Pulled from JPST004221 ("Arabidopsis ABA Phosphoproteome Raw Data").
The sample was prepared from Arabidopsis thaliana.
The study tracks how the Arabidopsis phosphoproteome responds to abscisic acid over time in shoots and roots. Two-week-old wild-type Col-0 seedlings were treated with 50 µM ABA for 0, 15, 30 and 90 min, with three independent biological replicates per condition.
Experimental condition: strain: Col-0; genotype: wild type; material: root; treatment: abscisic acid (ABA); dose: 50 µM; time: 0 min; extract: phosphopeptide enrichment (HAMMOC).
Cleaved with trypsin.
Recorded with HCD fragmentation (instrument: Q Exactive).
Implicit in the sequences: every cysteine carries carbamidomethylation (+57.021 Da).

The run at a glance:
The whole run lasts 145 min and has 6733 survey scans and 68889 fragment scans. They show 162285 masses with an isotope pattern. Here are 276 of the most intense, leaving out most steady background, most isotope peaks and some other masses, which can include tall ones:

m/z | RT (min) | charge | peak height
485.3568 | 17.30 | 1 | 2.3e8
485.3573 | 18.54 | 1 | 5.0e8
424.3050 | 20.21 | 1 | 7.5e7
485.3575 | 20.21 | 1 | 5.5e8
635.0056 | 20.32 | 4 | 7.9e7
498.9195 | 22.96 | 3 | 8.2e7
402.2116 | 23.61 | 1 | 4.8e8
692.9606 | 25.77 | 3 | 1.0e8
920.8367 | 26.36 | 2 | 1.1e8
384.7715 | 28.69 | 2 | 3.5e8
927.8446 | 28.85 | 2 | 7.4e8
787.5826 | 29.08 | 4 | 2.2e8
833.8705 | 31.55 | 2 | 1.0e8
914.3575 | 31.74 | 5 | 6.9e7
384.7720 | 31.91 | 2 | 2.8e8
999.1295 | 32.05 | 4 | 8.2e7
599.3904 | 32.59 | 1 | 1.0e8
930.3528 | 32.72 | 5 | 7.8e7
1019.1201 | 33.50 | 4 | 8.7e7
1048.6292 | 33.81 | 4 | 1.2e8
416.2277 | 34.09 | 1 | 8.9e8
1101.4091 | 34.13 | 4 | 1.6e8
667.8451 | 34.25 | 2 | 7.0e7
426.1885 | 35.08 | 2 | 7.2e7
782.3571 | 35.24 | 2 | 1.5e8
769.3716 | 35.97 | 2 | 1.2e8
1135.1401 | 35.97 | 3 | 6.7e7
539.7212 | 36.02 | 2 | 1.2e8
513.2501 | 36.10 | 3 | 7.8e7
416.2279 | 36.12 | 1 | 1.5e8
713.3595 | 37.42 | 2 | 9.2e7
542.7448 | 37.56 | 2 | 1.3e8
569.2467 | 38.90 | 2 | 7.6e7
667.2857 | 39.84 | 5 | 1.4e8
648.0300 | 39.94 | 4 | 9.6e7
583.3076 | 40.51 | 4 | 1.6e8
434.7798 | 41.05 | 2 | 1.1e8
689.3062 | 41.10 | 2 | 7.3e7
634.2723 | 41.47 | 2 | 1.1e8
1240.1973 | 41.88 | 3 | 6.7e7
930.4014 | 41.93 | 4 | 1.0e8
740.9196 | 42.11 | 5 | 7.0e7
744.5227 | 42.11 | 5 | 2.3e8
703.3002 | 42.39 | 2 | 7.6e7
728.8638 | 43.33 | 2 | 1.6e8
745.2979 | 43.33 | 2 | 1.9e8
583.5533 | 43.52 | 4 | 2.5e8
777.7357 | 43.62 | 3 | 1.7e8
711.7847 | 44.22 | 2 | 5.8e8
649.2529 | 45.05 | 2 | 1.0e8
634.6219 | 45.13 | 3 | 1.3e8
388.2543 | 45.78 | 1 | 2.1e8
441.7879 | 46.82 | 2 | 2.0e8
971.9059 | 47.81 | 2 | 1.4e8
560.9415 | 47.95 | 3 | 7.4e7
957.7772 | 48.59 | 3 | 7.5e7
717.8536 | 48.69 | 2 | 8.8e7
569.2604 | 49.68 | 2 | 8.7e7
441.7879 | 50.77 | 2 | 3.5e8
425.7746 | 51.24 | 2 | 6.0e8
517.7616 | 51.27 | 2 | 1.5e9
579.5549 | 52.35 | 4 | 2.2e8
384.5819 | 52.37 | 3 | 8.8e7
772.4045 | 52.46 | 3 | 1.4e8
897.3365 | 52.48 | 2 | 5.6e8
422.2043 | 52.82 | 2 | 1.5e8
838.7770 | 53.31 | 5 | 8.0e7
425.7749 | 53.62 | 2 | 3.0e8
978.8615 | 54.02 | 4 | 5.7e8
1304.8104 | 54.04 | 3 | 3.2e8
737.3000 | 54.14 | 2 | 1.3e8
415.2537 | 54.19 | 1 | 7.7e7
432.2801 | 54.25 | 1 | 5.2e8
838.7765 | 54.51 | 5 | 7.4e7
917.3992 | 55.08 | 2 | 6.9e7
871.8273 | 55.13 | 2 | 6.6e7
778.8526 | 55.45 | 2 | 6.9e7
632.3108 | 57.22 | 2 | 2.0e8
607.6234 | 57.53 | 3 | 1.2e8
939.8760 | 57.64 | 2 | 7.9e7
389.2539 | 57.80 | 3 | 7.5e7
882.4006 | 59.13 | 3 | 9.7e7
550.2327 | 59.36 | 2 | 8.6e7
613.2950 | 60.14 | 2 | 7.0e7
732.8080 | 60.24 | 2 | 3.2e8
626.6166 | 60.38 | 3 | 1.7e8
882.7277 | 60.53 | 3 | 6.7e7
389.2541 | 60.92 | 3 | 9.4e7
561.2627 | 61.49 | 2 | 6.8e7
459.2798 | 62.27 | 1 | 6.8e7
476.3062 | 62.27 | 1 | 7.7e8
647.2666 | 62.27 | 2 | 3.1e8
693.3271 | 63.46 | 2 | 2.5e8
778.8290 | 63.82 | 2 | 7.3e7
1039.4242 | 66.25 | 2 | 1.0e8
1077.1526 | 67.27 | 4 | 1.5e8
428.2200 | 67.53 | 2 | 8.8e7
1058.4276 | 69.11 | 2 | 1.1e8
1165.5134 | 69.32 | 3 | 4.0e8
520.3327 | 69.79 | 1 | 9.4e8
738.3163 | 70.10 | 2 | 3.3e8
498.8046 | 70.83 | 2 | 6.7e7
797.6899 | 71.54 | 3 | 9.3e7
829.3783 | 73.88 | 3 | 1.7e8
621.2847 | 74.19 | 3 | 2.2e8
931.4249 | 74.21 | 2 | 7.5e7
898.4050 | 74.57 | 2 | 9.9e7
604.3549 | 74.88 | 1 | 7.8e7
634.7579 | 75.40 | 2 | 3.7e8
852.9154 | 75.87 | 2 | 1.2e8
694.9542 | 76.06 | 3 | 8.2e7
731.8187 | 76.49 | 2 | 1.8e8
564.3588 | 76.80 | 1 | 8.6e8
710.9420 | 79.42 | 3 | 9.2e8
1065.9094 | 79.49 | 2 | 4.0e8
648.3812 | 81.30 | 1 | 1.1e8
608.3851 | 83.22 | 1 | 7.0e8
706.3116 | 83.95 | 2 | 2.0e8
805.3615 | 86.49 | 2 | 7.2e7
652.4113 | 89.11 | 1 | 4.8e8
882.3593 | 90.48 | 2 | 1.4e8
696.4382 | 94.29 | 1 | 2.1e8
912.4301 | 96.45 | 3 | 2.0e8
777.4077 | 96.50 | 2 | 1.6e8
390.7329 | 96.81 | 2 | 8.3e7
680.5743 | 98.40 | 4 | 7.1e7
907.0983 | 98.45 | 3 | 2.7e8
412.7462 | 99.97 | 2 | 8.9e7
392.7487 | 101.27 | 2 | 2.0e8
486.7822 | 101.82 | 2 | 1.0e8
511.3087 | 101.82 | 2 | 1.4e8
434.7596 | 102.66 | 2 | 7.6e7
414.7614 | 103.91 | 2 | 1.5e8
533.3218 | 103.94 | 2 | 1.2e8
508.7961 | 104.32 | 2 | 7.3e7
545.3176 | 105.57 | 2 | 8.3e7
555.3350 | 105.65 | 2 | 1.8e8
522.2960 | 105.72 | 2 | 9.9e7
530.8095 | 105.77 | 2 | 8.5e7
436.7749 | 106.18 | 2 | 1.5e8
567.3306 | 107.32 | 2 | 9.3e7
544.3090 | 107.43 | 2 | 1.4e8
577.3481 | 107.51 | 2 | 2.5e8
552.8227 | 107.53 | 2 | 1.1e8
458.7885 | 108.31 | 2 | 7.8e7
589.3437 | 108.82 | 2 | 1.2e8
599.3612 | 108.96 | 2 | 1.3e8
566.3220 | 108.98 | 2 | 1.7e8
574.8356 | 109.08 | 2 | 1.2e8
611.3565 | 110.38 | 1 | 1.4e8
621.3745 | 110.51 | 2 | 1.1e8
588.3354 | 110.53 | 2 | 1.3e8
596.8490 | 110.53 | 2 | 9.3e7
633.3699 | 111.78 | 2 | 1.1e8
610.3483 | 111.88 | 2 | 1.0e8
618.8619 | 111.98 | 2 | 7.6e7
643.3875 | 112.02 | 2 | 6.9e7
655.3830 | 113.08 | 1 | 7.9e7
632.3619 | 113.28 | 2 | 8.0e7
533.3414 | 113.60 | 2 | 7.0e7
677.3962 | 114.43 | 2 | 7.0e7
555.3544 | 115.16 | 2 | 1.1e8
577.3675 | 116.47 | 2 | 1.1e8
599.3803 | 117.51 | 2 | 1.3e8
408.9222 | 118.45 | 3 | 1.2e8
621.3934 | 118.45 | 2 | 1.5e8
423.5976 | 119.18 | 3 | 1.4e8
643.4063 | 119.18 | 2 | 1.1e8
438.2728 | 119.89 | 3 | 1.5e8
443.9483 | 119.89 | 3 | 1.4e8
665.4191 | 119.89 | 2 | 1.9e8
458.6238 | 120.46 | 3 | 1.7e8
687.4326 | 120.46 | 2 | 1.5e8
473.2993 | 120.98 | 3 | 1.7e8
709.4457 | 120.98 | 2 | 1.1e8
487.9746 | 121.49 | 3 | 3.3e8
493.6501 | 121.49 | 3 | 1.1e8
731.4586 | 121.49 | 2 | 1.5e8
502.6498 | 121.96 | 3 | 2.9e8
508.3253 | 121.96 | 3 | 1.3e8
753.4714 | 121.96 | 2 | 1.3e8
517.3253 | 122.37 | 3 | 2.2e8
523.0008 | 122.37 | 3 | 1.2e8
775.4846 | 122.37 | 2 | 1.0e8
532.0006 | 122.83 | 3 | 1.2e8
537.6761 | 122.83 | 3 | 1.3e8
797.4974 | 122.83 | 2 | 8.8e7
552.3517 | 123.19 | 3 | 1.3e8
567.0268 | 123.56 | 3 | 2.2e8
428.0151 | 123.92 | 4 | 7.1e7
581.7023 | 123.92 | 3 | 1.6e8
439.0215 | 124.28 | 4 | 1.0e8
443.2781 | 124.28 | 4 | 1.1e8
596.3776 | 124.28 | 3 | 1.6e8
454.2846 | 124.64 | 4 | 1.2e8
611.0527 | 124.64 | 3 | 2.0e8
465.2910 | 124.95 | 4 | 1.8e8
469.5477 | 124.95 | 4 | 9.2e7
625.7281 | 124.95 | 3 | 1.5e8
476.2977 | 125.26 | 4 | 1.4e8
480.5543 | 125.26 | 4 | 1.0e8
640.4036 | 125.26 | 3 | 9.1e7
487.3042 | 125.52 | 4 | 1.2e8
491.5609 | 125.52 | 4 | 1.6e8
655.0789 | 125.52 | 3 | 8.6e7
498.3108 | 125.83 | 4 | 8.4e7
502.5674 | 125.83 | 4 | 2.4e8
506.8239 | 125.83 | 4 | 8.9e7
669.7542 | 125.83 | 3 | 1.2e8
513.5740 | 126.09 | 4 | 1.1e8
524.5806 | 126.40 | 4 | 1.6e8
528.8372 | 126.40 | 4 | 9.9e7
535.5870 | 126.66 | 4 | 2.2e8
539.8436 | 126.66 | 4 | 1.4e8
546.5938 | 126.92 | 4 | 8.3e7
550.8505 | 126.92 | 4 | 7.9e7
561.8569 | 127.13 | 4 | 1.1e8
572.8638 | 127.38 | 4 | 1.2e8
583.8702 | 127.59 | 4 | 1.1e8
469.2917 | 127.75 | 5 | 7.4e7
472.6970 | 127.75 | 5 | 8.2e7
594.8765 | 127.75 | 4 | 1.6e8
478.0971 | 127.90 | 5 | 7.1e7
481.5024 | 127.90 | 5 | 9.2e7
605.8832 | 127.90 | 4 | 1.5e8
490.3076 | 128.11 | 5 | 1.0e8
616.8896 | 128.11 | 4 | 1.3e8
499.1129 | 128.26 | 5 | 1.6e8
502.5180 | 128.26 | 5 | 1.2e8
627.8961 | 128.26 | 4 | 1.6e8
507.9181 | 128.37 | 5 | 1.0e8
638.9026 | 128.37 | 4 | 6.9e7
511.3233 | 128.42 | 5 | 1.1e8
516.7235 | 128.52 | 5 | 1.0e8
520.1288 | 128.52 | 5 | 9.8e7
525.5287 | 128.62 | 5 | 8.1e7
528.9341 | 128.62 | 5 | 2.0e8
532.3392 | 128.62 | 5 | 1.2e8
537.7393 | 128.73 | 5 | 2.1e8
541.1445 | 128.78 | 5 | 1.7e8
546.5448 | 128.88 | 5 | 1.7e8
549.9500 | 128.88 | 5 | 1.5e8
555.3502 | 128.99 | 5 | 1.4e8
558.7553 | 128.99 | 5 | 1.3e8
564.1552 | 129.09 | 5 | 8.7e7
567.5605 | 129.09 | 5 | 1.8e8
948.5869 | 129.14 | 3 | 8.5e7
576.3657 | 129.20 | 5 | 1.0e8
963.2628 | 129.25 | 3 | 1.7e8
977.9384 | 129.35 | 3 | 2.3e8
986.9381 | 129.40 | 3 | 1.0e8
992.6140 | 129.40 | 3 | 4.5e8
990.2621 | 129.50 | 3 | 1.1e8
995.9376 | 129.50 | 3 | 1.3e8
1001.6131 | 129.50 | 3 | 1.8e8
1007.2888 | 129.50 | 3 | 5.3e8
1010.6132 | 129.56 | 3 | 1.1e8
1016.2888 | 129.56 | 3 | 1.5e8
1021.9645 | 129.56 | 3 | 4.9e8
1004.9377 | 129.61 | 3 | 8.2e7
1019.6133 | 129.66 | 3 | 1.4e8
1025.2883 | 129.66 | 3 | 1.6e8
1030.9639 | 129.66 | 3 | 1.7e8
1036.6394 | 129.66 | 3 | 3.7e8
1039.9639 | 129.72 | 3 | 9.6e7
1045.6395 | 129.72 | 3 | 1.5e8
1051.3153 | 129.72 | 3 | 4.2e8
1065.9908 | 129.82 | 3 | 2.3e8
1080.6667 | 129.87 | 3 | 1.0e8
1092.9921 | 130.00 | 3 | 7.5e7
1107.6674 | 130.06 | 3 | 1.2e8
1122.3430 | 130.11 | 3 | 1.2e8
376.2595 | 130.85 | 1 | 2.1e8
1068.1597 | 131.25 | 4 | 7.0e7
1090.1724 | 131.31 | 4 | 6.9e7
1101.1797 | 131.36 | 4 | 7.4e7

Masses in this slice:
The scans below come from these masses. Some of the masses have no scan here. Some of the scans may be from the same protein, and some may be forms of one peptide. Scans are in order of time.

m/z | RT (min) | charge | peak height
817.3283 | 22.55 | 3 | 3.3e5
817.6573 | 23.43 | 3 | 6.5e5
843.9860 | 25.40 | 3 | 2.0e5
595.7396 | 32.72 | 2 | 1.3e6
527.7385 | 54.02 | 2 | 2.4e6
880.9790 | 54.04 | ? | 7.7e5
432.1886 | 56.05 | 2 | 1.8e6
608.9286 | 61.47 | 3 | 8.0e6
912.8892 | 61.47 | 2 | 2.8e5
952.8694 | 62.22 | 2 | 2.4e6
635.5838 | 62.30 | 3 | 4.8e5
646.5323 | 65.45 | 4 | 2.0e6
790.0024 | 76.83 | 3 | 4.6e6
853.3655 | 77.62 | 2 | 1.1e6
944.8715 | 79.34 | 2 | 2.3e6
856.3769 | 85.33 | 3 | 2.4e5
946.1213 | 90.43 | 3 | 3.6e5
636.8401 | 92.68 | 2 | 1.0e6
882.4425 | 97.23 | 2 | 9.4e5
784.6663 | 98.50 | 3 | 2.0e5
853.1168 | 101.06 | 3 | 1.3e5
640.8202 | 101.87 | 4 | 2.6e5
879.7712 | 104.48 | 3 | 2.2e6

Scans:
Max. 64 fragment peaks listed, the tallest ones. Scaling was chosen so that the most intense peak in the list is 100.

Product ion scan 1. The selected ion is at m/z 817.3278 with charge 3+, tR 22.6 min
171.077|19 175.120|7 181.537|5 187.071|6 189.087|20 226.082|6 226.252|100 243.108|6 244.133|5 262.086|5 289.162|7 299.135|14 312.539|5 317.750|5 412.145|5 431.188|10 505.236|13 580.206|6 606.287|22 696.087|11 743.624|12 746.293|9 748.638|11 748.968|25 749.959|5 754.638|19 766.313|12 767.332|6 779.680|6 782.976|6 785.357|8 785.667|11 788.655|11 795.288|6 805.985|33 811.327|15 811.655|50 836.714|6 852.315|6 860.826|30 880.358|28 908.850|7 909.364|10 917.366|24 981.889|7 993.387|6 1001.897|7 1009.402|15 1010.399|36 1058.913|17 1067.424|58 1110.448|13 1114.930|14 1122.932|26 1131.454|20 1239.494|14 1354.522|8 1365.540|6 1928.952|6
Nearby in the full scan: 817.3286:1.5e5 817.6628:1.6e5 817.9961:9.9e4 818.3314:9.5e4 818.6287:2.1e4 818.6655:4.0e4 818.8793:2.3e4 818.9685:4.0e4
Hits:
* STQNGEINDHDETENCTSENR (prob. 99%)
Protein: Enhancer of mRNA-decapping protein 4 (VCS, Q9LTT8)
Fragment matches:
ion	m/z
y1	175.120
y2	289.162
y4	505.236
y5	606.287
y6	766.313
y7	880.358
y8	1009.402
y9	1110.448
y10	1239.494
y11	1354.522
y12++	746.293
y14++	860.826
y15++	917.366
y16++	981.889
y17++	1010.399
y18++	1067.424
y19++	1131.454
y19+++	754.638
b2	189.087
b4	431.188
y13-NH3++	795.288
y14-NH3++	852.315
y15-NH3++	908.850
y17-NH3++	1001.897
y18-NH3++	1058.913
y19-NH3++	1122.932
b2-H2O	171.077
b3-H2O	299.135
precursor-H2O+++	811.327
precursor-NH3+++	811.655
internal GE	187.071
internal QN	243.108
internal CT	262.086

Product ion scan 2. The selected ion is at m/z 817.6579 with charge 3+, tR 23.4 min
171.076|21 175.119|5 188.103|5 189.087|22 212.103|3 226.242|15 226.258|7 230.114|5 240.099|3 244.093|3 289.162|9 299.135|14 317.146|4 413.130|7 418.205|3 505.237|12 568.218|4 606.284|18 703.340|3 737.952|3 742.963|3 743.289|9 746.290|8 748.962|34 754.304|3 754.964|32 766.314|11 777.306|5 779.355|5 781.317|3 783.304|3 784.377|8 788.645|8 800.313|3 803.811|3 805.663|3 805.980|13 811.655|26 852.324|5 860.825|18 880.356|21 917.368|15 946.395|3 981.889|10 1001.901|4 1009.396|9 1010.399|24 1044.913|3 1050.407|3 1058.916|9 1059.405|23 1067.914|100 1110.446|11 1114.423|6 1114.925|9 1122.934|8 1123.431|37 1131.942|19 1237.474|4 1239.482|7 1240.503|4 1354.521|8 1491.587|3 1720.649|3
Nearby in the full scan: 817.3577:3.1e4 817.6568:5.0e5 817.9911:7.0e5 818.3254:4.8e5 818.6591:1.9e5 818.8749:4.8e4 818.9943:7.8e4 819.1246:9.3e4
Against scan 1, the neutral mass is about 0.99 Da heavier. Shared peaks include scan 1's y9, y10, y11, y12++, y14++, y15++, y16++ and y17++. Moved by the same mass, divided by the ion's charge: scan 1's y18++ to 1067.914, y19++ to 1131.942, y19+++ to 754.964.
Hits:
* STQN[+0.9840]GEINDHDETENCTSENR (prob. 99%)
Protein: Enhancer of mRNA-decapping protein 4 (VCS, Q9LTT8)
Fragment matches:
ion	m/z
y1	175.119
y2	289.162
y3	418.205
y4	505.237
y5	606.284
y6	766.314
y7	880.356
y8	1009.396
y9	1110.446
y10	1239.482
y11	1354.521
y12	1491.587
y12++	746.290
y13++	803.811
y14	1720.649
y14++	860.825
y15++	917.368
y16++	981.889
y17++	1010.399
y18++	1067.914
y19++	1131.942
y19+++	754.964
y20+++	788.645
b2	189.087
b3	317.146
y18-H2O++	1058.916
y18-NH3++	1059.405
y19-H2O++	1122.934
y19-NH3++	1123.431
b2-H2O	171.076
b3-H2O	299.135
b14-H2O++	777.306
precursor-H2O+++	811.655
internal TQ-H2O	212.103
internal TQ	230.114
internal QN[+0.9840]	244.093

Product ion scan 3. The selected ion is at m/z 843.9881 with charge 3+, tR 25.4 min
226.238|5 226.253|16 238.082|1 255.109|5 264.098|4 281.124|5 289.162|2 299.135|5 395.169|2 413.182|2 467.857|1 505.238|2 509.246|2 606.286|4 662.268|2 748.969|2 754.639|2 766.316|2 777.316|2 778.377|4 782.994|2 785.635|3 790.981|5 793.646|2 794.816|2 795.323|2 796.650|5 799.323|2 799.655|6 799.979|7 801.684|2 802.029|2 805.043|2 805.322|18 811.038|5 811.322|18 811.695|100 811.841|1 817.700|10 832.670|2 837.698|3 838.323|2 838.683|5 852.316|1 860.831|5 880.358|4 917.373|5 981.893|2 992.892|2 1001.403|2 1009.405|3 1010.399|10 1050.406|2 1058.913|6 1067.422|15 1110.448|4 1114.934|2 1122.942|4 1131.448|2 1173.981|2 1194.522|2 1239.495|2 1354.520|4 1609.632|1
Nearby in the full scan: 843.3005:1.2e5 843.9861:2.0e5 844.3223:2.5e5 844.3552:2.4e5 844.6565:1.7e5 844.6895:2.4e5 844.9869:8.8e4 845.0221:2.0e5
Relative to scan 1, this peptide measures about 79.98 Da heavier. The peaks in common include that scan's y11, y14++, y15++, y16++, y17++, y18++, y19++ and y19+++.
Hits:
* S[+79.9663]TQNGEINDHDETENCTSENR (prob. 75%)
* ST[+79.9663]QNGEINDHDETENCTSENR (prob. 25%)
The peaks do not settle the modification site.
Protein: Enhancer of mRNA-decapping protein 4 (VCS, Q9LTT8)
Fragment matches for the first candidate:
ion	m/z
y2	289.162
y4	505.238
y5	606.286
y6	766.316
y7	880.358
y8	1009.405
y9	1110.448
y10	1239.495
y11	1354.520
y14++	860.831
y15++	917.373
y16++	981.893
y17++	1010.399
y18++	1067.422
y19++	1131.448
y19+++	754.639
y14-NH3++	852.316
y17-H2O++	1001.403
y18-NH3++	1058.913
y19-NH3++	1122.942
b3-H3PO4	299.135
b4-H3PO4	413.182
precursor-H3PO4+++	811.322
precursor-NH3+++	838.323

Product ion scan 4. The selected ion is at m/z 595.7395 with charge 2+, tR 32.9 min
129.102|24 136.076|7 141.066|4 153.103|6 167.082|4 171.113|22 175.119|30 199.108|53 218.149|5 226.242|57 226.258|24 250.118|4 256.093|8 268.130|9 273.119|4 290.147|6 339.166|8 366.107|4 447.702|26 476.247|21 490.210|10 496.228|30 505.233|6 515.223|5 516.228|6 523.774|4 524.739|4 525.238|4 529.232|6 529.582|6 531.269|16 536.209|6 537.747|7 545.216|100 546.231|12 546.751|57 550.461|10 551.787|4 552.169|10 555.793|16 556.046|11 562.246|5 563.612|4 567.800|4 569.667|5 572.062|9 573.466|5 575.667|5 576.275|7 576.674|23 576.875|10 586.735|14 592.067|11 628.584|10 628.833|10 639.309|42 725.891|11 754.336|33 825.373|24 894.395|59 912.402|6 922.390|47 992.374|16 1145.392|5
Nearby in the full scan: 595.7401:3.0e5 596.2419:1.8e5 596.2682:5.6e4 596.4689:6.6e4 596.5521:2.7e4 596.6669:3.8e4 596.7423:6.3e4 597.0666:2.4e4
Hits:
* TPS[+79.9663]ADYSVDR (prob. 99%)
Protein: Enhancer of mRNA-decapping protein 4 (VCS, Q9LTT8)
Fragment matches:
ion	m/z
y1	175.119
y2	290.147
y4	476.247
y5	639.309
y6	754.336
y7	825.373
y8	992.374
y9++	545.216
b2	199.108
b3	366.107
b5	552.169
y2-NH3	273.119
y8-H3PO4	894.395
y8-H3PO4++	447.702
y9-H3PO4++	496.228
y9-H2O++	536.209
b3-H3PO4	268.130
b4-H3PO4	339.166
a2	171.113
precursor-H3PO4++	546.751
precursor-H2O++	586.735
imm(Y)	136.076

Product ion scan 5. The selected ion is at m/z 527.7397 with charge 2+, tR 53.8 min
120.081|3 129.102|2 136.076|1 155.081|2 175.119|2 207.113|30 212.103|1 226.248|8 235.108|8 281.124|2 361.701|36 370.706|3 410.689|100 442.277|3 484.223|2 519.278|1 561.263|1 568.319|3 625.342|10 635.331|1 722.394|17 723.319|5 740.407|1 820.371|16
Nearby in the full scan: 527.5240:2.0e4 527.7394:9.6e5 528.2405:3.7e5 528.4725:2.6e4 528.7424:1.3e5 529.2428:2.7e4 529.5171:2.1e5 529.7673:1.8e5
Hits:
* SFPGGS[+79.9663]GPIR (prob. 99%)
Protein: Enhancer of mRNA-decapping protein 4 (VCS, Q9LTT8)
Fragment matches:
ion	m/z
y1	175.119
y4	442.277
y7	723.319
y8	820.371
y8++	410.689
y9++	484.223
b2	235.108
y6-H3PO4	568.319
y7-H3PO4	625.342
y8-H3PO4	722.394
y8-H3PO4++	361.701
a2	207.113
internal PG	155.081
internal PGG	212.103
imm(F)	120.081

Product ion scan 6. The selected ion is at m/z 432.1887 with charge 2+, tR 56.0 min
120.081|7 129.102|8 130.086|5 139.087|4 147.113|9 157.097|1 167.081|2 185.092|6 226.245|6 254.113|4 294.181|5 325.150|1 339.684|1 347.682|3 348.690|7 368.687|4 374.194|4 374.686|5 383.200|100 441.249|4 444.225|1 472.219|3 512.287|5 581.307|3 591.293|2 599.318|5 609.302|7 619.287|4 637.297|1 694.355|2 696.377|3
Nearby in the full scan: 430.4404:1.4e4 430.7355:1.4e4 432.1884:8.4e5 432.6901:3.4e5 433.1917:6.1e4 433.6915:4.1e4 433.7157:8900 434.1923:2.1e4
Hits:
* S[+79.9663]PSAFFK (prob. 99%)
Protein: Enhancer of mRNA-decapping protein 4 (VCS, Q9LTT8) (or a close relative)
Fragment matches:
ion	m/z
y1	147.113
y2	294.181
y3	441.249
y4	512.287
y5	599.318
y6	696.377
y6++	348.690
y1-H2O	129.102
y1-NH3	130.086
y5-H2O	581.307
y6-H2O++	339.684
b2-H3PO4	167.081
b3-H3PO4	254.113
b4-H3PO4	325.150
b5-H3PO4	472.219
b6-H3PO4	619.287
precursor-H3PO4++	383.200
internal PS-CO	157.097
internal PS	185.092
imm(F)	120.081

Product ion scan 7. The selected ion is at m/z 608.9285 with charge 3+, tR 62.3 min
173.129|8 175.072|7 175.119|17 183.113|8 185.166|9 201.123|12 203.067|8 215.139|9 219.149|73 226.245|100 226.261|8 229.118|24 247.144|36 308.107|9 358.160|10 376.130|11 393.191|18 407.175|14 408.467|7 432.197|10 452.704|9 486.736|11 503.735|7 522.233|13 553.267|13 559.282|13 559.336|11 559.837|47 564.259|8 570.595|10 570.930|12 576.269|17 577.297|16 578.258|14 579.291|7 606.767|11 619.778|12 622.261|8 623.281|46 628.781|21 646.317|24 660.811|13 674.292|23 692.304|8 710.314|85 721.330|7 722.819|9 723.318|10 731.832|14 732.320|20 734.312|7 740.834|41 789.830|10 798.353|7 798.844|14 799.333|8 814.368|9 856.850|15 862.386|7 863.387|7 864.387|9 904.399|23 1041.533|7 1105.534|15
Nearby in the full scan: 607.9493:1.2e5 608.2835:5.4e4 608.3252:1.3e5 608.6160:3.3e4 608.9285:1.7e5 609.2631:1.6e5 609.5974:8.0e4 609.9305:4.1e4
Hits:
* VFCSQVS[+79.9663]NLSTEM[+15.9949]AR (prob. 99%)
Protein: Enhancer of mRNA-decapping protein 4 (VCS, Q9LTT8)
Fragment matches:
ion	m/z
y1	175.119
y3	393.191
y4	522.233
y5	623.281
y6	710.314
b2	247.144
b3	407.175
b5	622.261
b6	721.330
y5-CH4SO	559.282
y6-CH4SO	646.317
y6-H2O	692.304
y9-H3PO4++	503.735
y10-H3PO4	1105.534
y10-H3PO4++	553.267
y12-H3PO4++	660.811
y13-H3PO4++	740.834
y14-H3PO4++	814.368
b8-H3PO4	904.399
a2	219.149
precursor-H3PO4+++	576.269
internal LS-CO	173.129
internal LS-H2O	183.113
internal LS	201.123
internal FC	308.107
internal CSQ	376.130

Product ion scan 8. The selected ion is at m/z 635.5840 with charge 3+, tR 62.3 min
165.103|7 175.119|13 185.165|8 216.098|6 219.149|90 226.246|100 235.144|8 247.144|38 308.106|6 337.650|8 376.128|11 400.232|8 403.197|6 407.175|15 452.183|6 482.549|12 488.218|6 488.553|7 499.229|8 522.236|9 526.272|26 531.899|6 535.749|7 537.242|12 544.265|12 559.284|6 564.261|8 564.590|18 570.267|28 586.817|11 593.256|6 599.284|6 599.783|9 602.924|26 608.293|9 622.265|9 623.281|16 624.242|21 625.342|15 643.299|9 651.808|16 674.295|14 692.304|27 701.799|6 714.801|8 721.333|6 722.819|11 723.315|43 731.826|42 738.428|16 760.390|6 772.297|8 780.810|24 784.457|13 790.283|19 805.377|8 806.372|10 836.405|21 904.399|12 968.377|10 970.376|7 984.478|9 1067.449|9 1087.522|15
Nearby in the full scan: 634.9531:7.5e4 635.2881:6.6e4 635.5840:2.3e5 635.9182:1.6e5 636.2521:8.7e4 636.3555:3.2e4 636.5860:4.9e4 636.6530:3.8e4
Against scan 7, the neutral mass is about 79.97 Da heavier. The peaks in common include scan 7's b2, b3, b5, b6, y1, y4 and y5. Moved by the same mass: scan 7's y6 to 790.283.
Hits:
* VFCSQVS[+79.9663]NLS[+79.9663]TEM[+15.9949]AR (prob. 99%)
Protein: Enhancer of mRNA-decapping protein 4 (VCS, Q9LTT8)
Fragment matches:
ion	m/z
y1	175.119
y4	522.236
y5	623.281
y6	790.283
y7++	452.183
b2	247.144
b3	407.175
b5	622.265
b6	721.333
y5-CH4SO	559.284
y6-H3PO4	692.304
y7-H3PO4++	403.197
y10-H3PO4++	593.256
y13-H3PO4++	780.810
b8-H3PO4	904.399
a2	219.149
precursor-H3PO4+++	602.924
internal CSQ	376.128

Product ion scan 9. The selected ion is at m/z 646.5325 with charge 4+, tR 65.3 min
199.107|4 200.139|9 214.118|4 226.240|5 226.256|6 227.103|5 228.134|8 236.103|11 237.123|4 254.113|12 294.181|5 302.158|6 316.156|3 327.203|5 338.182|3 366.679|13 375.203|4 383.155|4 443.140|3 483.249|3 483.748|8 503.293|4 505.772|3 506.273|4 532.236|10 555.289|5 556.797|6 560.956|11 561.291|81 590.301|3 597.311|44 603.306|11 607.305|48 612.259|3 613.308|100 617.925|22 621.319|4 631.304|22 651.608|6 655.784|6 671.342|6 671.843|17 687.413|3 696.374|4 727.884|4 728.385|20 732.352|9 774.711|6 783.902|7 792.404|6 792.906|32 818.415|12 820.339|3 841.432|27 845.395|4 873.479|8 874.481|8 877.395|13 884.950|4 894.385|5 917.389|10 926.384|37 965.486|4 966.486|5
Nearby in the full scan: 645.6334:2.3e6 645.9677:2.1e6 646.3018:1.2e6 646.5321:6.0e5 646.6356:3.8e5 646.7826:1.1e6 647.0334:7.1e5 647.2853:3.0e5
Hits:
* SKDSNVTPDDDVSGM[+15.9949]RS[+79.9663]PSAFFK (prob. 70%)
* SKDSNVTPDDDVS[+79.9663]GM[+15.9949]RSPSAFFK (prob. 15%)
* SKDSNVTPDDDVSGM[+15.9949]RSPS[+79.9663]AFFK (prob. 5%)
The peaks do not settle the modification site.
Protein: Enhancer of mRNA-decapping protein 4 (VCS, Q9LTT8)
Fragment matches for the first candidate:
ion	m/z
y2	294.181
y6	696.374
y11++	655.784
y14++	820.339
y16++	926.384
y16+++	617.925
y17+++	651.608
b5	532.236
b6	631.304
b6++	316.156
b7	732.352
b7++	366.679
y16-H3PO4++	877.395
y16-CH4SO++	894.385
b2-NH3	199.107
a6	603.306
internal PDDD	443.140

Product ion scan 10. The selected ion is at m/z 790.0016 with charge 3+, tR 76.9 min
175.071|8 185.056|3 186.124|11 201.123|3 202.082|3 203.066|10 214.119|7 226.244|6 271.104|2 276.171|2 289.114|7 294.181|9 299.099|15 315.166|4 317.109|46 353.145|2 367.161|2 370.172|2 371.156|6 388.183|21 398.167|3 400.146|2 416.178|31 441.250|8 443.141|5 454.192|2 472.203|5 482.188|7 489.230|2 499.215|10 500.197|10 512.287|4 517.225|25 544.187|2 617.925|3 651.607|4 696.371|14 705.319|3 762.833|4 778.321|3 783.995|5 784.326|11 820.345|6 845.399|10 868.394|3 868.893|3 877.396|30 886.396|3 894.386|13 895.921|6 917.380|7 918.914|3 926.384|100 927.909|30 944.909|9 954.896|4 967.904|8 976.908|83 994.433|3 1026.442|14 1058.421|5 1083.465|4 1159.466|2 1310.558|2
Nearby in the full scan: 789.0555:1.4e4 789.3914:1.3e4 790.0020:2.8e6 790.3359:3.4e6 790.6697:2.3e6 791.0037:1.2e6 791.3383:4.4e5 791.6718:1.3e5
Compared with scan 6, this peptide measures about 1504.62 Da heavier. The peaks in common include scan 6's y2, y3, y4 and y6.
Hits:
* DSNVTPDDDVSGM[+15.9949]RS[+79.9663]PSAFFK (prob. 85%)
* DSNVTPDDDVS[+79.9663]GM[+15.9949]RSPSAFFK (prob. 15%)
The peaks do not settle the modification site.
Protein: Enhancer of mRNA-decapping protein 4 (VCS, Q9LTT8)
Fragment matches for the first candidate:
ion	m/z
y2	294.181
y3	441.250
y4	512.287
y6	696.371
y11	1310.558
y12++	705.319
y13++	762.833
y14++	820.345
y16++	926.384
y17++	976.908
y18++	1026.442
y19++	1083.465
b2	203.066
b3	317.109
b4	416.178
b5	517.225
b10	1058.421
y2-H2O	276.171
y16-H3PO4++	877.396
y16-CH4SO++	894.386
y16-H2O++	917.380
y17-CH4SO++	944.909
y17-H2O++	967.904
b2-H2O	185.056
b3-H2O	299.099
b4-H2O	398.167
b5-H2O	499.215
b5-NH3	500.197
a2	175.071
a3	289.114
a4	388.183
a5	489.230
precursor-H2O+++	783.995
precursor-NH3+++	784.326
internal NV-CO	186.124
internal VT	201.123
internal SN	202.082
internal NV	214.119
internal NVT	315.166
internal PDDD	443.141

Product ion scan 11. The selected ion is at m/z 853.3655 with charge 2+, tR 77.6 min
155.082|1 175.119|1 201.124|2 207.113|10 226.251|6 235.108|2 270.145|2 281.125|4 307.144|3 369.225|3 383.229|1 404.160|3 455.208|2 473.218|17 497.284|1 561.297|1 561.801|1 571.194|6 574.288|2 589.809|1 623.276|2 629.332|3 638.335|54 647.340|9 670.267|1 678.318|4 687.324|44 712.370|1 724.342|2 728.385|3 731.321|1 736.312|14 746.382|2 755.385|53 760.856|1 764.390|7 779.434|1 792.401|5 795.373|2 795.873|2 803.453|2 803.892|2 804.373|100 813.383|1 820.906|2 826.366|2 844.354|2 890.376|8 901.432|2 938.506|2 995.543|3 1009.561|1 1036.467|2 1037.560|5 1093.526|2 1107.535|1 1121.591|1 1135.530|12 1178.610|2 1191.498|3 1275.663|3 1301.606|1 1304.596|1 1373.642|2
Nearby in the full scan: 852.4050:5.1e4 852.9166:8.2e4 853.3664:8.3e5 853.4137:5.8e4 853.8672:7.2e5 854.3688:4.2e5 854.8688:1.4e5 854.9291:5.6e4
Against scan 5, the neutral mass is about 651.25 Da heavier. The peaks in common include scan 5's b2. Shifted by that mass, divided by the ion's charge: scan 5's y1 to 826.366 (y6 here), y4 to 1093.526 (y9 here), y8++ to 736.312 (y13++ here).
Hits:
* SFPGGS[+79.9663]GPIRVPS[+79.9663]CK (prob. 99%)
Protein: Enhancer of mRNA-decapping protein 4 (VCS, Q9LTT8)
Fragment matches:
ion	m/z
y2	307.144
y4	571.194
y5	670.267
y6	826.366
y9	1093.526
y13++	736.312
b2	235.108
b10	1036.467
b11	1135.530
y4-H3PO4	473.218
y6-H3PO4	728.385
y9-H3PO4	995.543
y13-H3PO4	1373.642
y13-H3PO4++	687.324
y14-H3PO4++	760.856
b11-H3PO4	1037.560
b13-H3PO4	1301.606
b14-H3PO4++	731.321
a2	207.113
a11	1107.535
precursor-H3PO4++	804.373
precursor-H2O++	844.354
internal PG	155.082

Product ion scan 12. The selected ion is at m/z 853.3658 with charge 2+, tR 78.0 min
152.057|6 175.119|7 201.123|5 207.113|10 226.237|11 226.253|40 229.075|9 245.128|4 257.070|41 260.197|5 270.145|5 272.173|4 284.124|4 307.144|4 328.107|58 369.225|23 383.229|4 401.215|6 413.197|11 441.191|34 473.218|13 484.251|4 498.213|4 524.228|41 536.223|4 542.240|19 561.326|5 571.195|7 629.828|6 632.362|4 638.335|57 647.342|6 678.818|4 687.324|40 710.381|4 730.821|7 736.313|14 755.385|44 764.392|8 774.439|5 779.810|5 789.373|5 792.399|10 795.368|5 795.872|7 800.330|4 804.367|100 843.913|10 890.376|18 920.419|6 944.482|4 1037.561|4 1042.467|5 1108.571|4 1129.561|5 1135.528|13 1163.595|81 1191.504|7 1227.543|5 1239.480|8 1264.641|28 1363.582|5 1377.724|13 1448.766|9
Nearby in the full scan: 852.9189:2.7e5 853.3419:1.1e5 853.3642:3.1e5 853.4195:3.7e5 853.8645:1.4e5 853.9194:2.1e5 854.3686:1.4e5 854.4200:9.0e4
Hits:
* SFPGGS[+79.9663]GPIRVPS[+79.9663]CK (prob. 40%)
* S[+79.9663]FPGGSGPIRVPS[+79.9663]CK (prob. 20%)
The peaks do not settle the modification site.
Protein: Enhancer of mRNA-decapping protein 4 (VCS, Q9LTT8), if the peptide is right
Fragment matches for the first candidate:
ion	m/z
y2	307.144
y4	571.195
y13++	736.313
b11	1135.528
y4-H3PO4	473.218
y13-H3PO4++	687.324
b11-H3PO4	1037.561
a2	207.113
precursor-H3PO4++	804.367

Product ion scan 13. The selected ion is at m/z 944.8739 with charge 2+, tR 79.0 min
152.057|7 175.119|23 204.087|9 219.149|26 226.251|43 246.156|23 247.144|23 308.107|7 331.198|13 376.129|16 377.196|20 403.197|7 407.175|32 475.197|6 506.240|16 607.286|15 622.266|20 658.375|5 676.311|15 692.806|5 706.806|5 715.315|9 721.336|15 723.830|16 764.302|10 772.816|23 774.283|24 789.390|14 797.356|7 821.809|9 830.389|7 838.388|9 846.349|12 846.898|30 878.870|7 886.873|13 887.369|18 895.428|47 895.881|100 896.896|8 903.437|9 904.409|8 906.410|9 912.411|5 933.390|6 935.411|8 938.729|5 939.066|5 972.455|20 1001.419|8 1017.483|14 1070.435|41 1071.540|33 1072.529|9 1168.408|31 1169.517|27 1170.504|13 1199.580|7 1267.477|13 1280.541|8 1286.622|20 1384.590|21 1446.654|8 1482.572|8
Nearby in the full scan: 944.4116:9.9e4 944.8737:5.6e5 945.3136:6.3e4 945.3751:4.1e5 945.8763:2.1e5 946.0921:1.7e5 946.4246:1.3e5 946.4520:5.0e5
Against scan 8, the neutral mass is about 16.00 Da lighter. Recurring here: that scan's b2, b3, b5, b6 and y1. Shifted by that mass: scan 8's y4 to 506.240, y5 to 607.286, y6 to 774.283.
Hits:
* VFCSQVS[+79.9663]NLS[+79.9663]TEMAR (prob. 95%)
Protein: Enhancer of mRNA-decapping protein 4 (VCS, Q9LTT8)
Fragment matches:
ion	m/z
y1	175.119
y2	246.156
y3	377.196
y4	506.240
y5	607.286
y6	774.283
y7	887.369
y8	1001.419
y9	1168.408
y10	1267.477
y12	1482.572
y13++	821.809
b2	247.144
b3	407.175
b5	622.266
b6	721.336
y6-H3PO4	676.311
y7-H3PO4	789.390
y8-H3PO4	903.437
y9-H3PO4	1070.435
y12-H3PO4	1384.590
y12-H3PO4++	692.806
y13-H3PO4++	772.816
y14-H3PO4++	846.349
b9-H3PO4	1017.483
a2	219.149
precursor-H3PO4++	895.881
internal FC	308.107
internal CSQ	376.129
internal CSQV	475.197

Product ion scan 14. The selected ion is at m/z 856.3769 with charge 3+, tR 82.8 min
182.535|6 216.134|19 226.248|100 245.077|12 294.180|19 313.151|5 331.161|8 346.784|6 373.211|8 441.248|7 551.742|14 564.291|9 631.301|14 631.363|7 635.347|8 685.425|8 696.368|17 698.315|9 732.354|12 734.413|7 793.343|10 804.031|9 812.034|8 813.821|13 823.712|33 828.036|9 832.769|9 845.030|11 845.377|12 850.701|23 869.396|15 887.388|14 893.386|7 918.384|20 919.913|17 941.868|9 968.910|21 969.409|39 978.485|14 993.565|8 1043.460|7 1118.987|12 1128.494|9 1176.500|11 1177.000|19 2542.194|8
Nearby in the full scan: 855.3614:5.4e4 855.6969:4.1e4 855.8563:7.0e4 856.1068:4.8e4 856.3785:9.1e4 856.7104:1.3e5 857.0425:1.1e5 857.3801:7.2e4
Compared with scan 6, this peptide measures about 1703.75 Da heavier. Recurring here: scan 6's y2, y3 and y6.
Hits:
* SKDSNVTPDDDVSGMRS[+79.9663]PSAFFK (prob. 55%)
* SKDSNVTPDDDVS[+79.9663]GMRSPSAFFK (prob. 35%)
The peaks do not settle the modification site.
Protein: Enhancer of mRNA-decapping protein 4 (VCS, Q9LTT8)
Fragment matches for the first candidate:
ion	m/z
y2	294.180
y3	441.248
y6	696.368
y16++	918.384
y17++	968.910
y20++	1118.987
y21++	1176.500
b2	216.134
b3	331.161
b6	631.301
b7	732.354
y16-H3PO4++	869.396
y17-H3PO4++	919.913
b3-H2O	313.151
b17-H3PO4++	887.388
precursor-H3PO4+++	823.712
precursor-NH3+++	850.701
y17++ iso1	969.409
y21++ iso1	1177.000

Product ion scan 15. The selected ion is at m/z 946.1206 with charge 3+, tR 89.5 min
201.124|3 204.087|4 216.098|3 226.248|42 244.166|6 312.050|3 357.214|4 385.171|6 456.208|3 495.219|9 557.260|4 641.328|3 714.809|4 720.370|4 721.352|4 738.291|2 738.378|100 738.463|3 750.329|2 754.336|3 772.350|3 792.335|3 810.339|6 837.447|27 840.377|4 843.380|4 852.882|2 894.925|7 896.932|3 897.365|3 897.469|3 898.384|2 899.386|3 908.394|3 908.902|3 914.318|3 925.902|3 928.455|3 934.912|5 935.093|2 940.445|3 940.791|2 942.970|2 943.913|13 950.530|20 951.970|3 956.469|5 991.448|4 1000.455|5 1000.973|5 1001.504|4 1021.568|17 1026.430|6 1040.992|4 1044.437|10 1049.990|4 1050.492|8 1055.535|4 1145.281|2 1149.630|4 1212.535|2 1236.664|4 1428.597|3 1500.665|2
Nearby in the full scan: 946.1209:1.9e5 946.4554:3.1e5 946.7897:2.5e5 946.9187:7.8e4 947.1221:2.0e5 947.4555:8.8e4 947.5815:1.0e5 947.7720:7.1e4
Hits:
* S[+79.9663]ESANKLSFPSAEATSQAIVPPNGEPK (prob. 70%)
* SES[+79.9663]ANKLSFPSAEATSQAIVPPNGEPK (prob. 25%)
The peaks do not settle the modification site.
Protein: Enhancer of mRNA-decapping protein 4 (VCS, Q9LTT8)
Fragment matches for the first candidate:
ion	m/z
y2	244.166
y6	641.328
y7	738.378
y8	837.447
y9	950.530
y10	1021.568
y11	1149.630
y12	1236.664
b7	810.339
b8	897.365
b9	1044.437
b13	1428.597
b13++	714.809
b14++	750.329
b17++	908.394
b18++	943.913
b19++	1000.455
b20++	1049.990
y7-H2O	720.370
y7-NH3	721.352
b7-H2O	792.335
b9-H2O	1026.430
b17-H2O++	899.386
b18-H3PO4++	894.925
b18-H2O++	934.912
b19-H2O++	991.448
b20-H2O++	1040.992
precursor-NH3+++	940.445
internal LS	201.124
internal SQ	216.098
internal PSAE	385.171
internal PSAEA	456.208
internal PPNGE	495.219
internal PSAEAT	557.260
b17++ iso1	908.902
b20++ iso1	1050.492

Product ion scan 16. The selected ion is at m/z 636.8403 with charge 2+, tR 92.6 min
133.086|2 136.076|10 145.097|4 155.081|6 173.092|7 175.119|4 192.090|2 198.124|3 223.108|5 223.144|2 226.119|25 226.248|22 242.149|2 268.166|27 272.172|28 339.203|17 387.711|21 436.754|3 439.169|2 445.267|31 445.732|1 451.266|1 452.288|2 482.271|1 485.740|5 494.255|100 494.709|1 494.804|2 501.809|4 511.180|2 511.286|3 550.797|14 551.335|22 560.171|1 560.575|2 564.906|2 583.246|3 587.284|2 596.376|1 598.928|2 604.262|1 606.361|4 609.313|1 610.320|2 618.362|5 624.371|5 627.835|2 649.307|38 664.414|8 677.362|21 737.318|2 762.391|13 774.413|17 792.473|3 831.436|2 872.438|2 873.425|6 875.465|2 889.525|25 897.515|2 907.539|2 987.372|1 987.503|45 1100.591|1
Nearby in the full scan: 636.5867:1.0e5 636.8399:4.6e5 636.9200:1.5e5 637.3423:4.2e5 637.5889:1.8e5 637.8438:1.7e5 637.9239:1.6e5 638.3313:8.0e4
Hits:
* ATLPQLPLS[+79.9663]PR (prob. 99%)
Protein: Enhancer of mRNA-decapping protein 4 (VCS, Q9LTT8)
Fragment matches:
ion	m/z
y1	175.119
y2	272.172
y3	439.169
y5	649.307
y6	762.391
y7++	445.732
y8	987.503
y8++	494.255
y9	1100.591
y9++	550.797
b2	173.092
b5	511.286
b6	624.371
y5-H3PO4	551.335
y6-H3PO4	664.414
y7-H3PO4	792.473
y7-H2O	872.438
y7-NH3	873.425
y8-H3PO4	889.525
y8-H3PO4++	445.267
y8-NH3++	485.740
y9-H3PO4++	501.809
b2-H2O	155.081
b3-H2O	268.166
b6-H2O	606.361
a2	145.097
a6	596.376
precursor-H2O++	627.835
internal PQ-CO	198.124
internal PQ	226.119
internal QL	242.149
internal LPQ	339.203
internal LPQL	452.288

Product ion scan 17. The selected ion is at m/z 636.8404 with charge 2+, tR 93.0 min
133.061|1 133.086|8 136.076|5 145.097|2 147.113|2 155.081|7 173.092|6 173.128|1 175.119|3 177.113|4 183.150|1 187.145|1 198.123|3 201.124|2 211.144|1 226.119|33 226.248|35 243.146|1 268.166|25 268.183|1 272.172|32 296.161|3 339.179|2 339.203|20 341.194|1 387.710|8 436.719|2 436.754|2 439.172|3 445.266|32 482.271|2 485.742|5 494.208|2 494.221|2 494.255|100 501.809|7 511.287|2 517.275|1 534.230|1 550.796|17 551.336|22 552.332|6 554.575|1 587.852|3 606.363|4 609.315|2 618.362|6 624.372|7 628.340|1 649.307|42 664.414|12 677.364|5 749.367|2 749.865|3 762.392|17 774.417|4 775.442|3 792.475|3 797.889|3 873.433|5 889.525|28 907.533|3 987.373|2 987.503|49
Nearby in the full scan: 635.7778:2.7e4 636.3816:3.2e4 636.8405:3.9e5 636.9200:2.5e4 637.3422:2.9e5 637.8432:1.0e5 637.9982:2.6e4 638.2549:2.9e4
The same precursor as scan 16 and at about the same time. Recurring here: scan 16's y1, y2, y3, y5, y6, y8, y8++ and y9++.
Hits:
* ATLPQLPLS[+79.9663]PR (prob. 99%)
Protein: Enhancer of mRNA-decapping protein 4 (VCS, Q9LTT8)
Fragment matches:
ion	m/z
y1	175.119
y2	272.172
y3	439.172
y5	649.307
y6	762.392
y8	987.503
y8++	494.255
y9++	550.796
b2	173.092
b5	511.287
b6	624.372
y3-H3PO4	341.194
y6-H3PO4	664.414
y7-H3PO4	792.475
y7-H2O++	436.719
y8-H3PO4	889.525
y8-H3PO4++	445.266
y8-NH3++	485.742
y9-H3PO4++	501.809
y10-H3PO4++	552.332
b2-H2O	155.081
b3-H2O	268.166
b6-H2O	606.363
a2	145.097
precursor-H3PO4++	587.852
internal LP-CO	183.150
internal PQ-CO	198.123
internal LP	211.144
internal PQ	226.119
internal LPQ	339.203

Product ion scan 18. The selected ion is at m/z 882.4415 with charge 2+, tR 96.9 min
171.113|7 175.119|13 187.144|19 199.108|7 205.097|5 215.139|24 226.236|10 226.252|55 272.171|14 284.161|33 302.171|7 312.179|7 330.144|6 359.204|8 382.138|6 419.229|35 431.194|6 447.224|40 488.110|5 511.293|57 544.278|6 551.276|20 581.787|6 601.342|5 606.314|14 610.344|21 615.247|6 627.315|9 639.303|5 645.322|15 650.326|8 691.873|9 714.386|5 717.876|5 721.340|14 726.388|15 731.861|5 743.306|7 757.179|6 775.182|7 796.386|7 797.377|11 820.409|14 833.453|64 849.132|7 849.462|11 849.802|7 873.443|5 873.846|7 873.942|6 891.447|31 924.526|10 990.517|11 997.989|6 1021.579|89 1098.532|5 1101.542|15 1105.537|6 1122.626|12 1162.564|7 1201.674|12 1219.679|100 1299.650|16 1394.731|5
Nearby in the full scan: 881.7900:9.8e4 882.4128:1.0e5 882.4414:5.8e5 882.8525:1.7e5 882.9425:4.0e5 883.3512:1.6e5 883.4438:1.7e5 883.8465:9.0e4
Hits:
* TLS[+79.9663]YPTPPLNLQSPR (prob. 99%)
Protein: Enhancer of mRNA-decapping protein 4 (VCS, Q9LTT8)
Fragment matches:
ion	m/z
y1	175.119
y2	272.171
y3	359.204
y6	714.386
y8	924.526
y9	1021.579
y9++	511.293
y10	1122.626
y11	1219.679
y11++	610.344
y12++	691.873
b2	215.139
b3	382.138
b6	743.306
y11-H2O	1201.674
y11-H2O++	601.342
y13-H3PO4++	726.388
b3-H3PO4	284.161
b4-H3PO4	447.224
b5-H3PO4	544.278
b6-H3PO4	645.322
b13-H3PO4	1394.731
a2	187.144
precursor-H3PO4++	833.453
internal PT-CO	171.113
internal PT	199.108

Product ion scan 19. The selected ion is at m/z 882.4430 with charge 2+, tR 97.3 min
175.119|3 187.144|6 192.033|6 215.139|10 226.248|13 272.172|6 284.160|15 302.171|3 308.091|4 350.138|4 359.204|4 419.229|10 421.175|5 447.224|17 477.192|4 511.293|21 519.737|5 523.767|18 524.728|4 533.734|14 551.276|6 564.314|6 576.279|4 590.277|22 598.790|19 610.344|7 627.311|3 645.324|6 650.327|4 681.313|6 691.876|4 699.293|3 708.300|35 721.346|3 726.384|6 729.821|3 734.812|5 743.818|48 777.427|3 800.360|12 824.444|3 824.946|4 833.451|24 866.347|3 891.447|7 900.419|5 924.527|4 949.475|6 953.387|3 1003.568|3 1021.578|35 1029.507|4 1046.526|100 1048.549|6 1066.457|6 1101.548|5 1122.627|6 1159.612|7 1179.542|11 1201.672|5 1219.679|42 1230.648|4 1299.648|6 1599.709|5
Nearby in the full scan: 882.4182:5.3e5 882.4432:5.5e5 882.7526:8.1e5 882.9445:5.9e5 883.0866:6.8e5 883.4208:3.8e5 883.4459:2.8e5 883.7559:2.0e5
The same precursor as scan 18 and at about the same time. The peaks in common include scan 18's y3, y8, y9, y9++, y10, y11, y11++ and y12++.
Hits:
* TLS[+79.9663]YPTPPLNLQSPR (prob. 98%)
Protein: Enhancer of mRNA-decapping protein 4 (VCS, Q9LTT8)
Fragment matches:
ion	m/z
y1	175.119
y2	272.172
y3	359.204
y8	924.527
y9	1021.578
y9++	511.293
y10	1122.627
y11	1219.679
y11++	610.344
y12++	691.876
b2	215.139
y9-H2O	1003.568
y11-H2O	1201.672
y13-H3PO4++	726.384
b3-H3PO4	284.160
b4-H3PO4	447.224
b6-H3PO4	645.324
a2	187.144
precursor-H3PO4++	833.451

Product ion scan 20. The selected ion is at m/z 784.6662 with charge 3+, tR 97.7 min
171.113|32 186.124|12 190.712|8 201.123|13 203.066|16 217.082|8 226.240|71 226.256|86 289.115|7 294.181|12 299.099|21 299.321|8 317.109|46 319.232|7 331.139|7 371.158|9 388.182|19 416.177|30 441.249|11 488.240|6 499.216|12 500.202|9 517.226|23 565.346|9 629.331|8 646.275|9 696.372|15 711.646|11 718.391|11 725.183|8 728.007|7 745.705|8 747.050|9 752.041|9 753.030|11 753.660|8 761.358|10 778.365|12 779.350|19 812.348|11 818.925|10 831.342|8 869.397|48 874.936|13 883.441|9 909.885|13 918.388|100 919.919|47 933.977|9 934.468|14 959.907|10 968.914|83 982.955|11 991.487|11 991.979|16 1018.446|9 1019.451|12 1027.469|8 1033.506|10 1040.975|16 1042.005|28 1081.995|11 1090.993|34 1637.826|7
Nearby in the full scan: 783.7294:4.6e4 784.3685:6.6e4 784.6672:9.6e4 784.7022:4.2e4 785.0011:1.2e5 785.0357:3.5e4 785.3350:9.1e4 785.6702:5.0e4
Against scan 10, this peptide measures about 16.01 Da lighter. Recurring here: scan 10's b2, b3, b4, b5, y2, y3 and y6. Moved by the same mass, divided by the ion's charge: scan 10's y14++ to 812.348, y16++ to 918.388, y17++ to 968.914, y18++ to 1018.446.
Hits:
* DSNVTPDDDVSGMRS[+79.9663]PSAFFK (prob. 65%)
* DSNVTPDDDVS[+79.9663]GMRSPSAFFK (prob. 20%)
The peaks do not settle the modification site.
Protein: Enhancer of mRNA-decapping protein 4 (VCS, Q9LTT8)
Fragment matches for the first candidate:
ion	m/z
y2	294.181
y3	441.249
y6	696.372
y14++	812.348
y16++	918.388
y17++	968.914
y18++	1018.446
b2	203.066
b3	317.109
b4	416.177
b5	517.226
y16-H3PO4++	869.397
y17-H3PO4++	919.919
y17-H2O++	959.907
b3-H2O	299.099
b5-H2O	499.216
b5-NH3	500.202
a3	289.115
a4	388.182
internal VT	201.123

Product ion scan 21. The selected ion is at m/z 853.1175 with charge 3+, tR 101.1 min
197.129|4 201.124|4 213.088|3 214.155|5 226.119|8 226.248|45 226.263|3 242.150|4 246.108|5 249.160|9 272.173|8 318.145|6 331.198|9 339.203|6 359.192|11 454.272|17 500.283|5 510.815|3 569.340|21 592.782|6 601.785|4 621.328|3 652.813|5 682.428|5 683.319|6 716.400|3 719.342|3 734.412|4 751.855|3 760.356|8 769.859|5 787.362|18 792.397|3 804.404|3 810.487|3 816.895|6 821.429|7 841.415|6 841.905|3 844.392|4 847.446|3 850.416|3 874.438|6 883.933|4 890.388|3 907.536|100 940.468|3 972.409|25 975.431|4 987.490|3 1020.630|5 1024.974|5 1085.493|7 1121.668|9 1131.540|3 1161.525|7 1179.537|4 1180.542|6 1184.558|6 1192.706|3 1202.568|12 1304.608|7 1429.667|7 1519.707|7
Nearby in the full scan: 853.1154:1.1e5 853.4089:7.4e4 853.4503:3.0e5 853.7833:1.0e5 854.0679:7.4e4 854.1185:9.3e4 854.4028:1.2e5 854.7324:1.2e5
Hits:
* TSGLPSQTSGAGSAYATLPQLPLSPR (prob. 99%)
Protein: Enhancer of mRNA-decapping protein 4 (VCS, Q9LTT8)
Fragment matches:
ion	m/z
y2	272.173
y5	569.340
y6	682.428
y7	810.487
y8	907.536
y8++	454.272
y9	1020.630
y9++	510.815
y10	1121.668
y11	1192.706
b3	246.108
b4	359.192
b11	987.490
b13	1131.540
b14	1202.568
b9-H2O	841.415
b14-H2O	1184.558
b17-H2O	1519.707
a4	331.198
precursor-NH3+++	847.446
internal LS	201.124
internal QL-CO	214.155
internal PQ	226.119
internal QL	242.150
internal LPQ	339.203

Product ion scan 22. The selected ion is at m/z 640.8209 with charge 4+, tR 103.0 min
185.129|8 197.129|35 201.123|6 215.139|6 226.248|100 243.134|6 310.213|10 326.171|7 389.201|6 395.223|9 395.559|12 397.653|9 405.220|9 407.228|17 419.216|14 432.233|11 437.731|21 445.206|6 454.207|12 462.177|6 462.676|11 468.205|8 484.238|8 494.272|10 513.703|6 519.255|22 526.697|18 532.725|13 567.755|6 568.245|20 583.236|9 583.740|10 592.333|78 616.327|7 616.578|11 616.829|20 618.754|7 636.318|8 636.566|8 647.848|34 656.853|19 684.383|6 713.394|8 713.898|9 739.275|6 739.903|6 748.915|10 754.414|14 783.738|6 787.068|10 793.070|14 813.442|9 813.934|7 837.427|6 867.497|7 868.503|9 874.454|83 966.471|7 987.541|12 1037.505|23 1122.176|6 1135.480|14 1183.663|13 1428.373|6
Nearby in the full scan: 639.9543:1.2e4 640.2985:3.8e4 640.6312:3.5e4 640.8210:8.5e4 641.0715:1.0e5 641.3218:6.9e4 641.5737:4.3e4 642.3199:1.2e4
Hits:
* LSGYHT[+79.9663]PVEAIEPVIPHHELGGK (prob. 85%)
* LS[+79.9663]GYHTPVEAIEPVIPHHELGGK (prob. 5%)
The peaks do not settle the modification site.
Protein: Enhancer of mRNA-decapping protein 4 (VCS, Q9LTT8)
Fragment matches for the first candidate:
ion	m/z
y7++	389.201
y8	874.454
y8++	437.731
y9	987.541
y9++	494.272
y11	1183.663
y11++	592.333
y11+++	395.223
y12++	656.853
y13++	713.394
y14++	748.915
y15++	813.442
b2	201.123
b6	739.275
b8++	468.205
b9++	532.725
b10	1135.480
b10++	568.245
y12-H2O++	647.848
y14-H2O++	739.903
b8-H3PO4	837.427
b8-H3PO4++	419.216
b9-H3PO4	966.471
b10-H3PO4	1037.505
b10-H3PO4++	519.255
precursor-H3PO4++++	616.327
precursor-H2O++++	636.318
precursor-NH3++++	636.566
internal AI	185.129
internal PV	197.129
internal IE-CO	215.139
internal IE	243.134
internal PVI	310.213
internal PVE	326.171
y11+++ iso1	395.559
precursor-H3PO4++++ iso1	616.578
precursor-H3PO4++++ iso2	616.829
y13++ iso1	713.898

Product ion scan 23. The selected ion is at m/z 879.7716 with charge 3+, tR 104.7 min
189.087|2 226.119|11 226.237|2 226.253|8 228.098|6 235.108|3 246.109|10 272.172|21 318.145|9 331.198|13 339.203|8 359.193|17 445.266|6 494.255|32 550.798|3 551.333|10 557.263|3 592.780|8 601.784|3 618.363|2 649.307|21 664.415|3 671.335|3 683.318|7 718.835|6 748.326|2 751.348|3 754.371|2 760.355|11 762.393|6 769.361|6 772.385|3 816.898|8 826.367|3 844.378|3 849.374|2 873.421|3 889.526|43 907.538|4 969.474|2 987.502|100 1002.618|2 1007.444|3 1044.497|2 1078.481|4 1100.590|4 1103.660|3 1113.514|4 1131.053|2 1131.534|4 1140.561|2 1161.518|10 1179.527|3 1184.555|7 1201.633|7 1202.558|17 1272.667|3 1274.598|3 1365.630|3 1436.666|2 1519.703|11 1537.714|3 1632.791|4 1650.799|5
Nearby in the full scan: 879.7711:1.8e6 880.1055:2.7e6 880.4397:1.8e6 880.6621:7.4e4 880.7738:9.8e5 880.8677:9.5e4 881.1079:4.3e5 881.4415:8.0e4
Against scan 21, this peptide measures about 79.96 Da heavier. Shared peaks include scan 21's b3, b4, b13, b14 and y2. Moved by the same mass, divided by the ion's charge: scan 21's y5 to 649.307, y6 to 762.393, y8 to 987.502, y8++ to 494.255, y9 to 1100.590.
Hits:
* TSGLPSQTSGAGSAYATLPQLPLS[+79.9663]PR (prob. 99%)
Protein: Enhancer of mRNA-decapping protein 4 (VCS, Q9LTT8)
Fragment matches:
ion	m/z
y2	272.172
y5	649.307
y6	762.393
y8	987.502
y8++	494.255
y9	1100.590
y9++	550.798
y10	1201.633
y11	1272.667
b2	189.087
b3	246.109
b4	359.193
b7	671.335
b8	772.385
b12	1044.497
b13	1131.534
b14	1202.558
b15	1365.630
b16	1436.666
b17	1537.714
b18	1650.799
y5-H3PO4	551.333
y6-H3PO4	664.415
y7-NH3	873.421
y8-H3PO4	889.526
y8-H3PO4++	445.266
y9-H3PO4	1002.618
y10-H3PO4	1103.660
y22-H2O++	1131.053
b3-H2O	228.098
b8-H2O	754.371
b13-H2O	1113.514
b14-H2O	1184.555
b17-H2O	1519.703
b18-H2O	1632.791
a4	331.198
internal PQ	226.119
internal AY	235.108
internal LPQ	339.203

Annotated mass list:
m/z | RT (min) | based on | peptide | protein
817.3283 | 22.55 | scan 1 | STQNGEINDHDETENCTSENR | VCS
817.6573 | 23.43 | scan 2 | STQN[+0.9840]GEINDHDETENCTSENR | VCS
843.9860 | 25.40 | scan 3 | S[+79.9663]TQNGEINDHDETENCTSENR (site uncertain) | VCS
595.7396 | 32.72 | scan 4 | TPS[+79.9663]ADYSVDR | VCS
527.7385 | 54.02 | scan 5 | SFPGGS[+79.9663]GPIR | VCS
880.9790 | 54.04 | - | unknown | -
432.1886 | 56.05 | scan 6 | S[+79.9663]PSAFFK | VCS (or a close relative)
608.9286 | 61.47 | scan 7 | VFCSQVS[+79.9663]NLSTEM[+15.9949]AR | VCS
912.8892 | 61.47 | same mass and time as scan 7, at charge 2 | VFCSQVS[+79.9663]NLSTEM[+15.9949]AR | VCS
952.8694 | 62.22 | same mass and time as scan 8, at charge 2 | VFCSQVS[+79.9663]NLS[+79.9663]TEM[+15.9949]AR | VCS
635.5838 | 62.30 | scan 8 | VFCSQVS[+79.9663]NLS[+79.9663]TEM[+15.9949]AR | VCS
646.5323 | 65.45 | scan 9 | SKDSNVTPDDDVSGM[+15.9949]RS[+79.9663]PSAFFK (site uncertain) | VCS
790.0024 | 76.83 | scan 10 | DSNVTPDDDVSGM[+15.9949]RS[+79.9663]PSAFFK (site uncertain) | VCS
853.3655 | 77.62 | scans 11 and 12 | SFPGGS[+79.9663]GPIRVPS[+79.9663]CK | VCS
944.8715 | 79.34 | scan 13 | VFCSQVS[+79.9663]NLS[+79.9663]TEMAR | VCS
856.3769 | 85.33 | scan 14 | SKDSNVTPDDDVSGMRS[+79.9663]PSAFFK (site uncertain) | VCS
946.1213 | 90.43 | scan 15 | S[+79.9663]ESANKLSFPSAEATSQAIVPPNGEPK (site uncertain) | VCS
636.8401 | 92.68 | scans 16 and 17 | ATLPQLPLS[+79.9663]PR | VCS
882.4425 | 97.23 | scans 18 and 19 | TLS[+79.9663]YPTPPLNLQSPR | VCS
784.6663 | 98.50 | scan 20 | DSNVTPDDDVSGMRS[+79.9663]PSAFFK (site uncertain) | VCS
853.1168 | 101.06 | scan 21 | TSGLPSQTSGAGSAYATLPQLPLSPR | VCS
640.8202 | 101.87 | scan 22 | LSGYHT[+79.9663]PVEAIEPVIPHHELGGK (site uncertain) | VCS
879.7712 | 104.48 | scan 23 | TSGLPSQTSGAGSAYATLPQLPLS[+79.9663]PR | VCS

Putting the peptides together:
- Scans 1, 2, 3, 4, 5, 6, 7, 8, 9, 10, 11, 13, 14, 15, 16, 17, 18, 19, 20, 21, 22 and 23: 13 peptides of Enhancer of mRNA-decapping protein 4 (VCS, Q9LTT8). These scans cover residues 86-100, 142-156, 610-662, 667-699, 720-742, 798-818 and 821-835 of its 1344 residues. 1 of the peptides could also come from a close relative. Scan 12 may belong here too.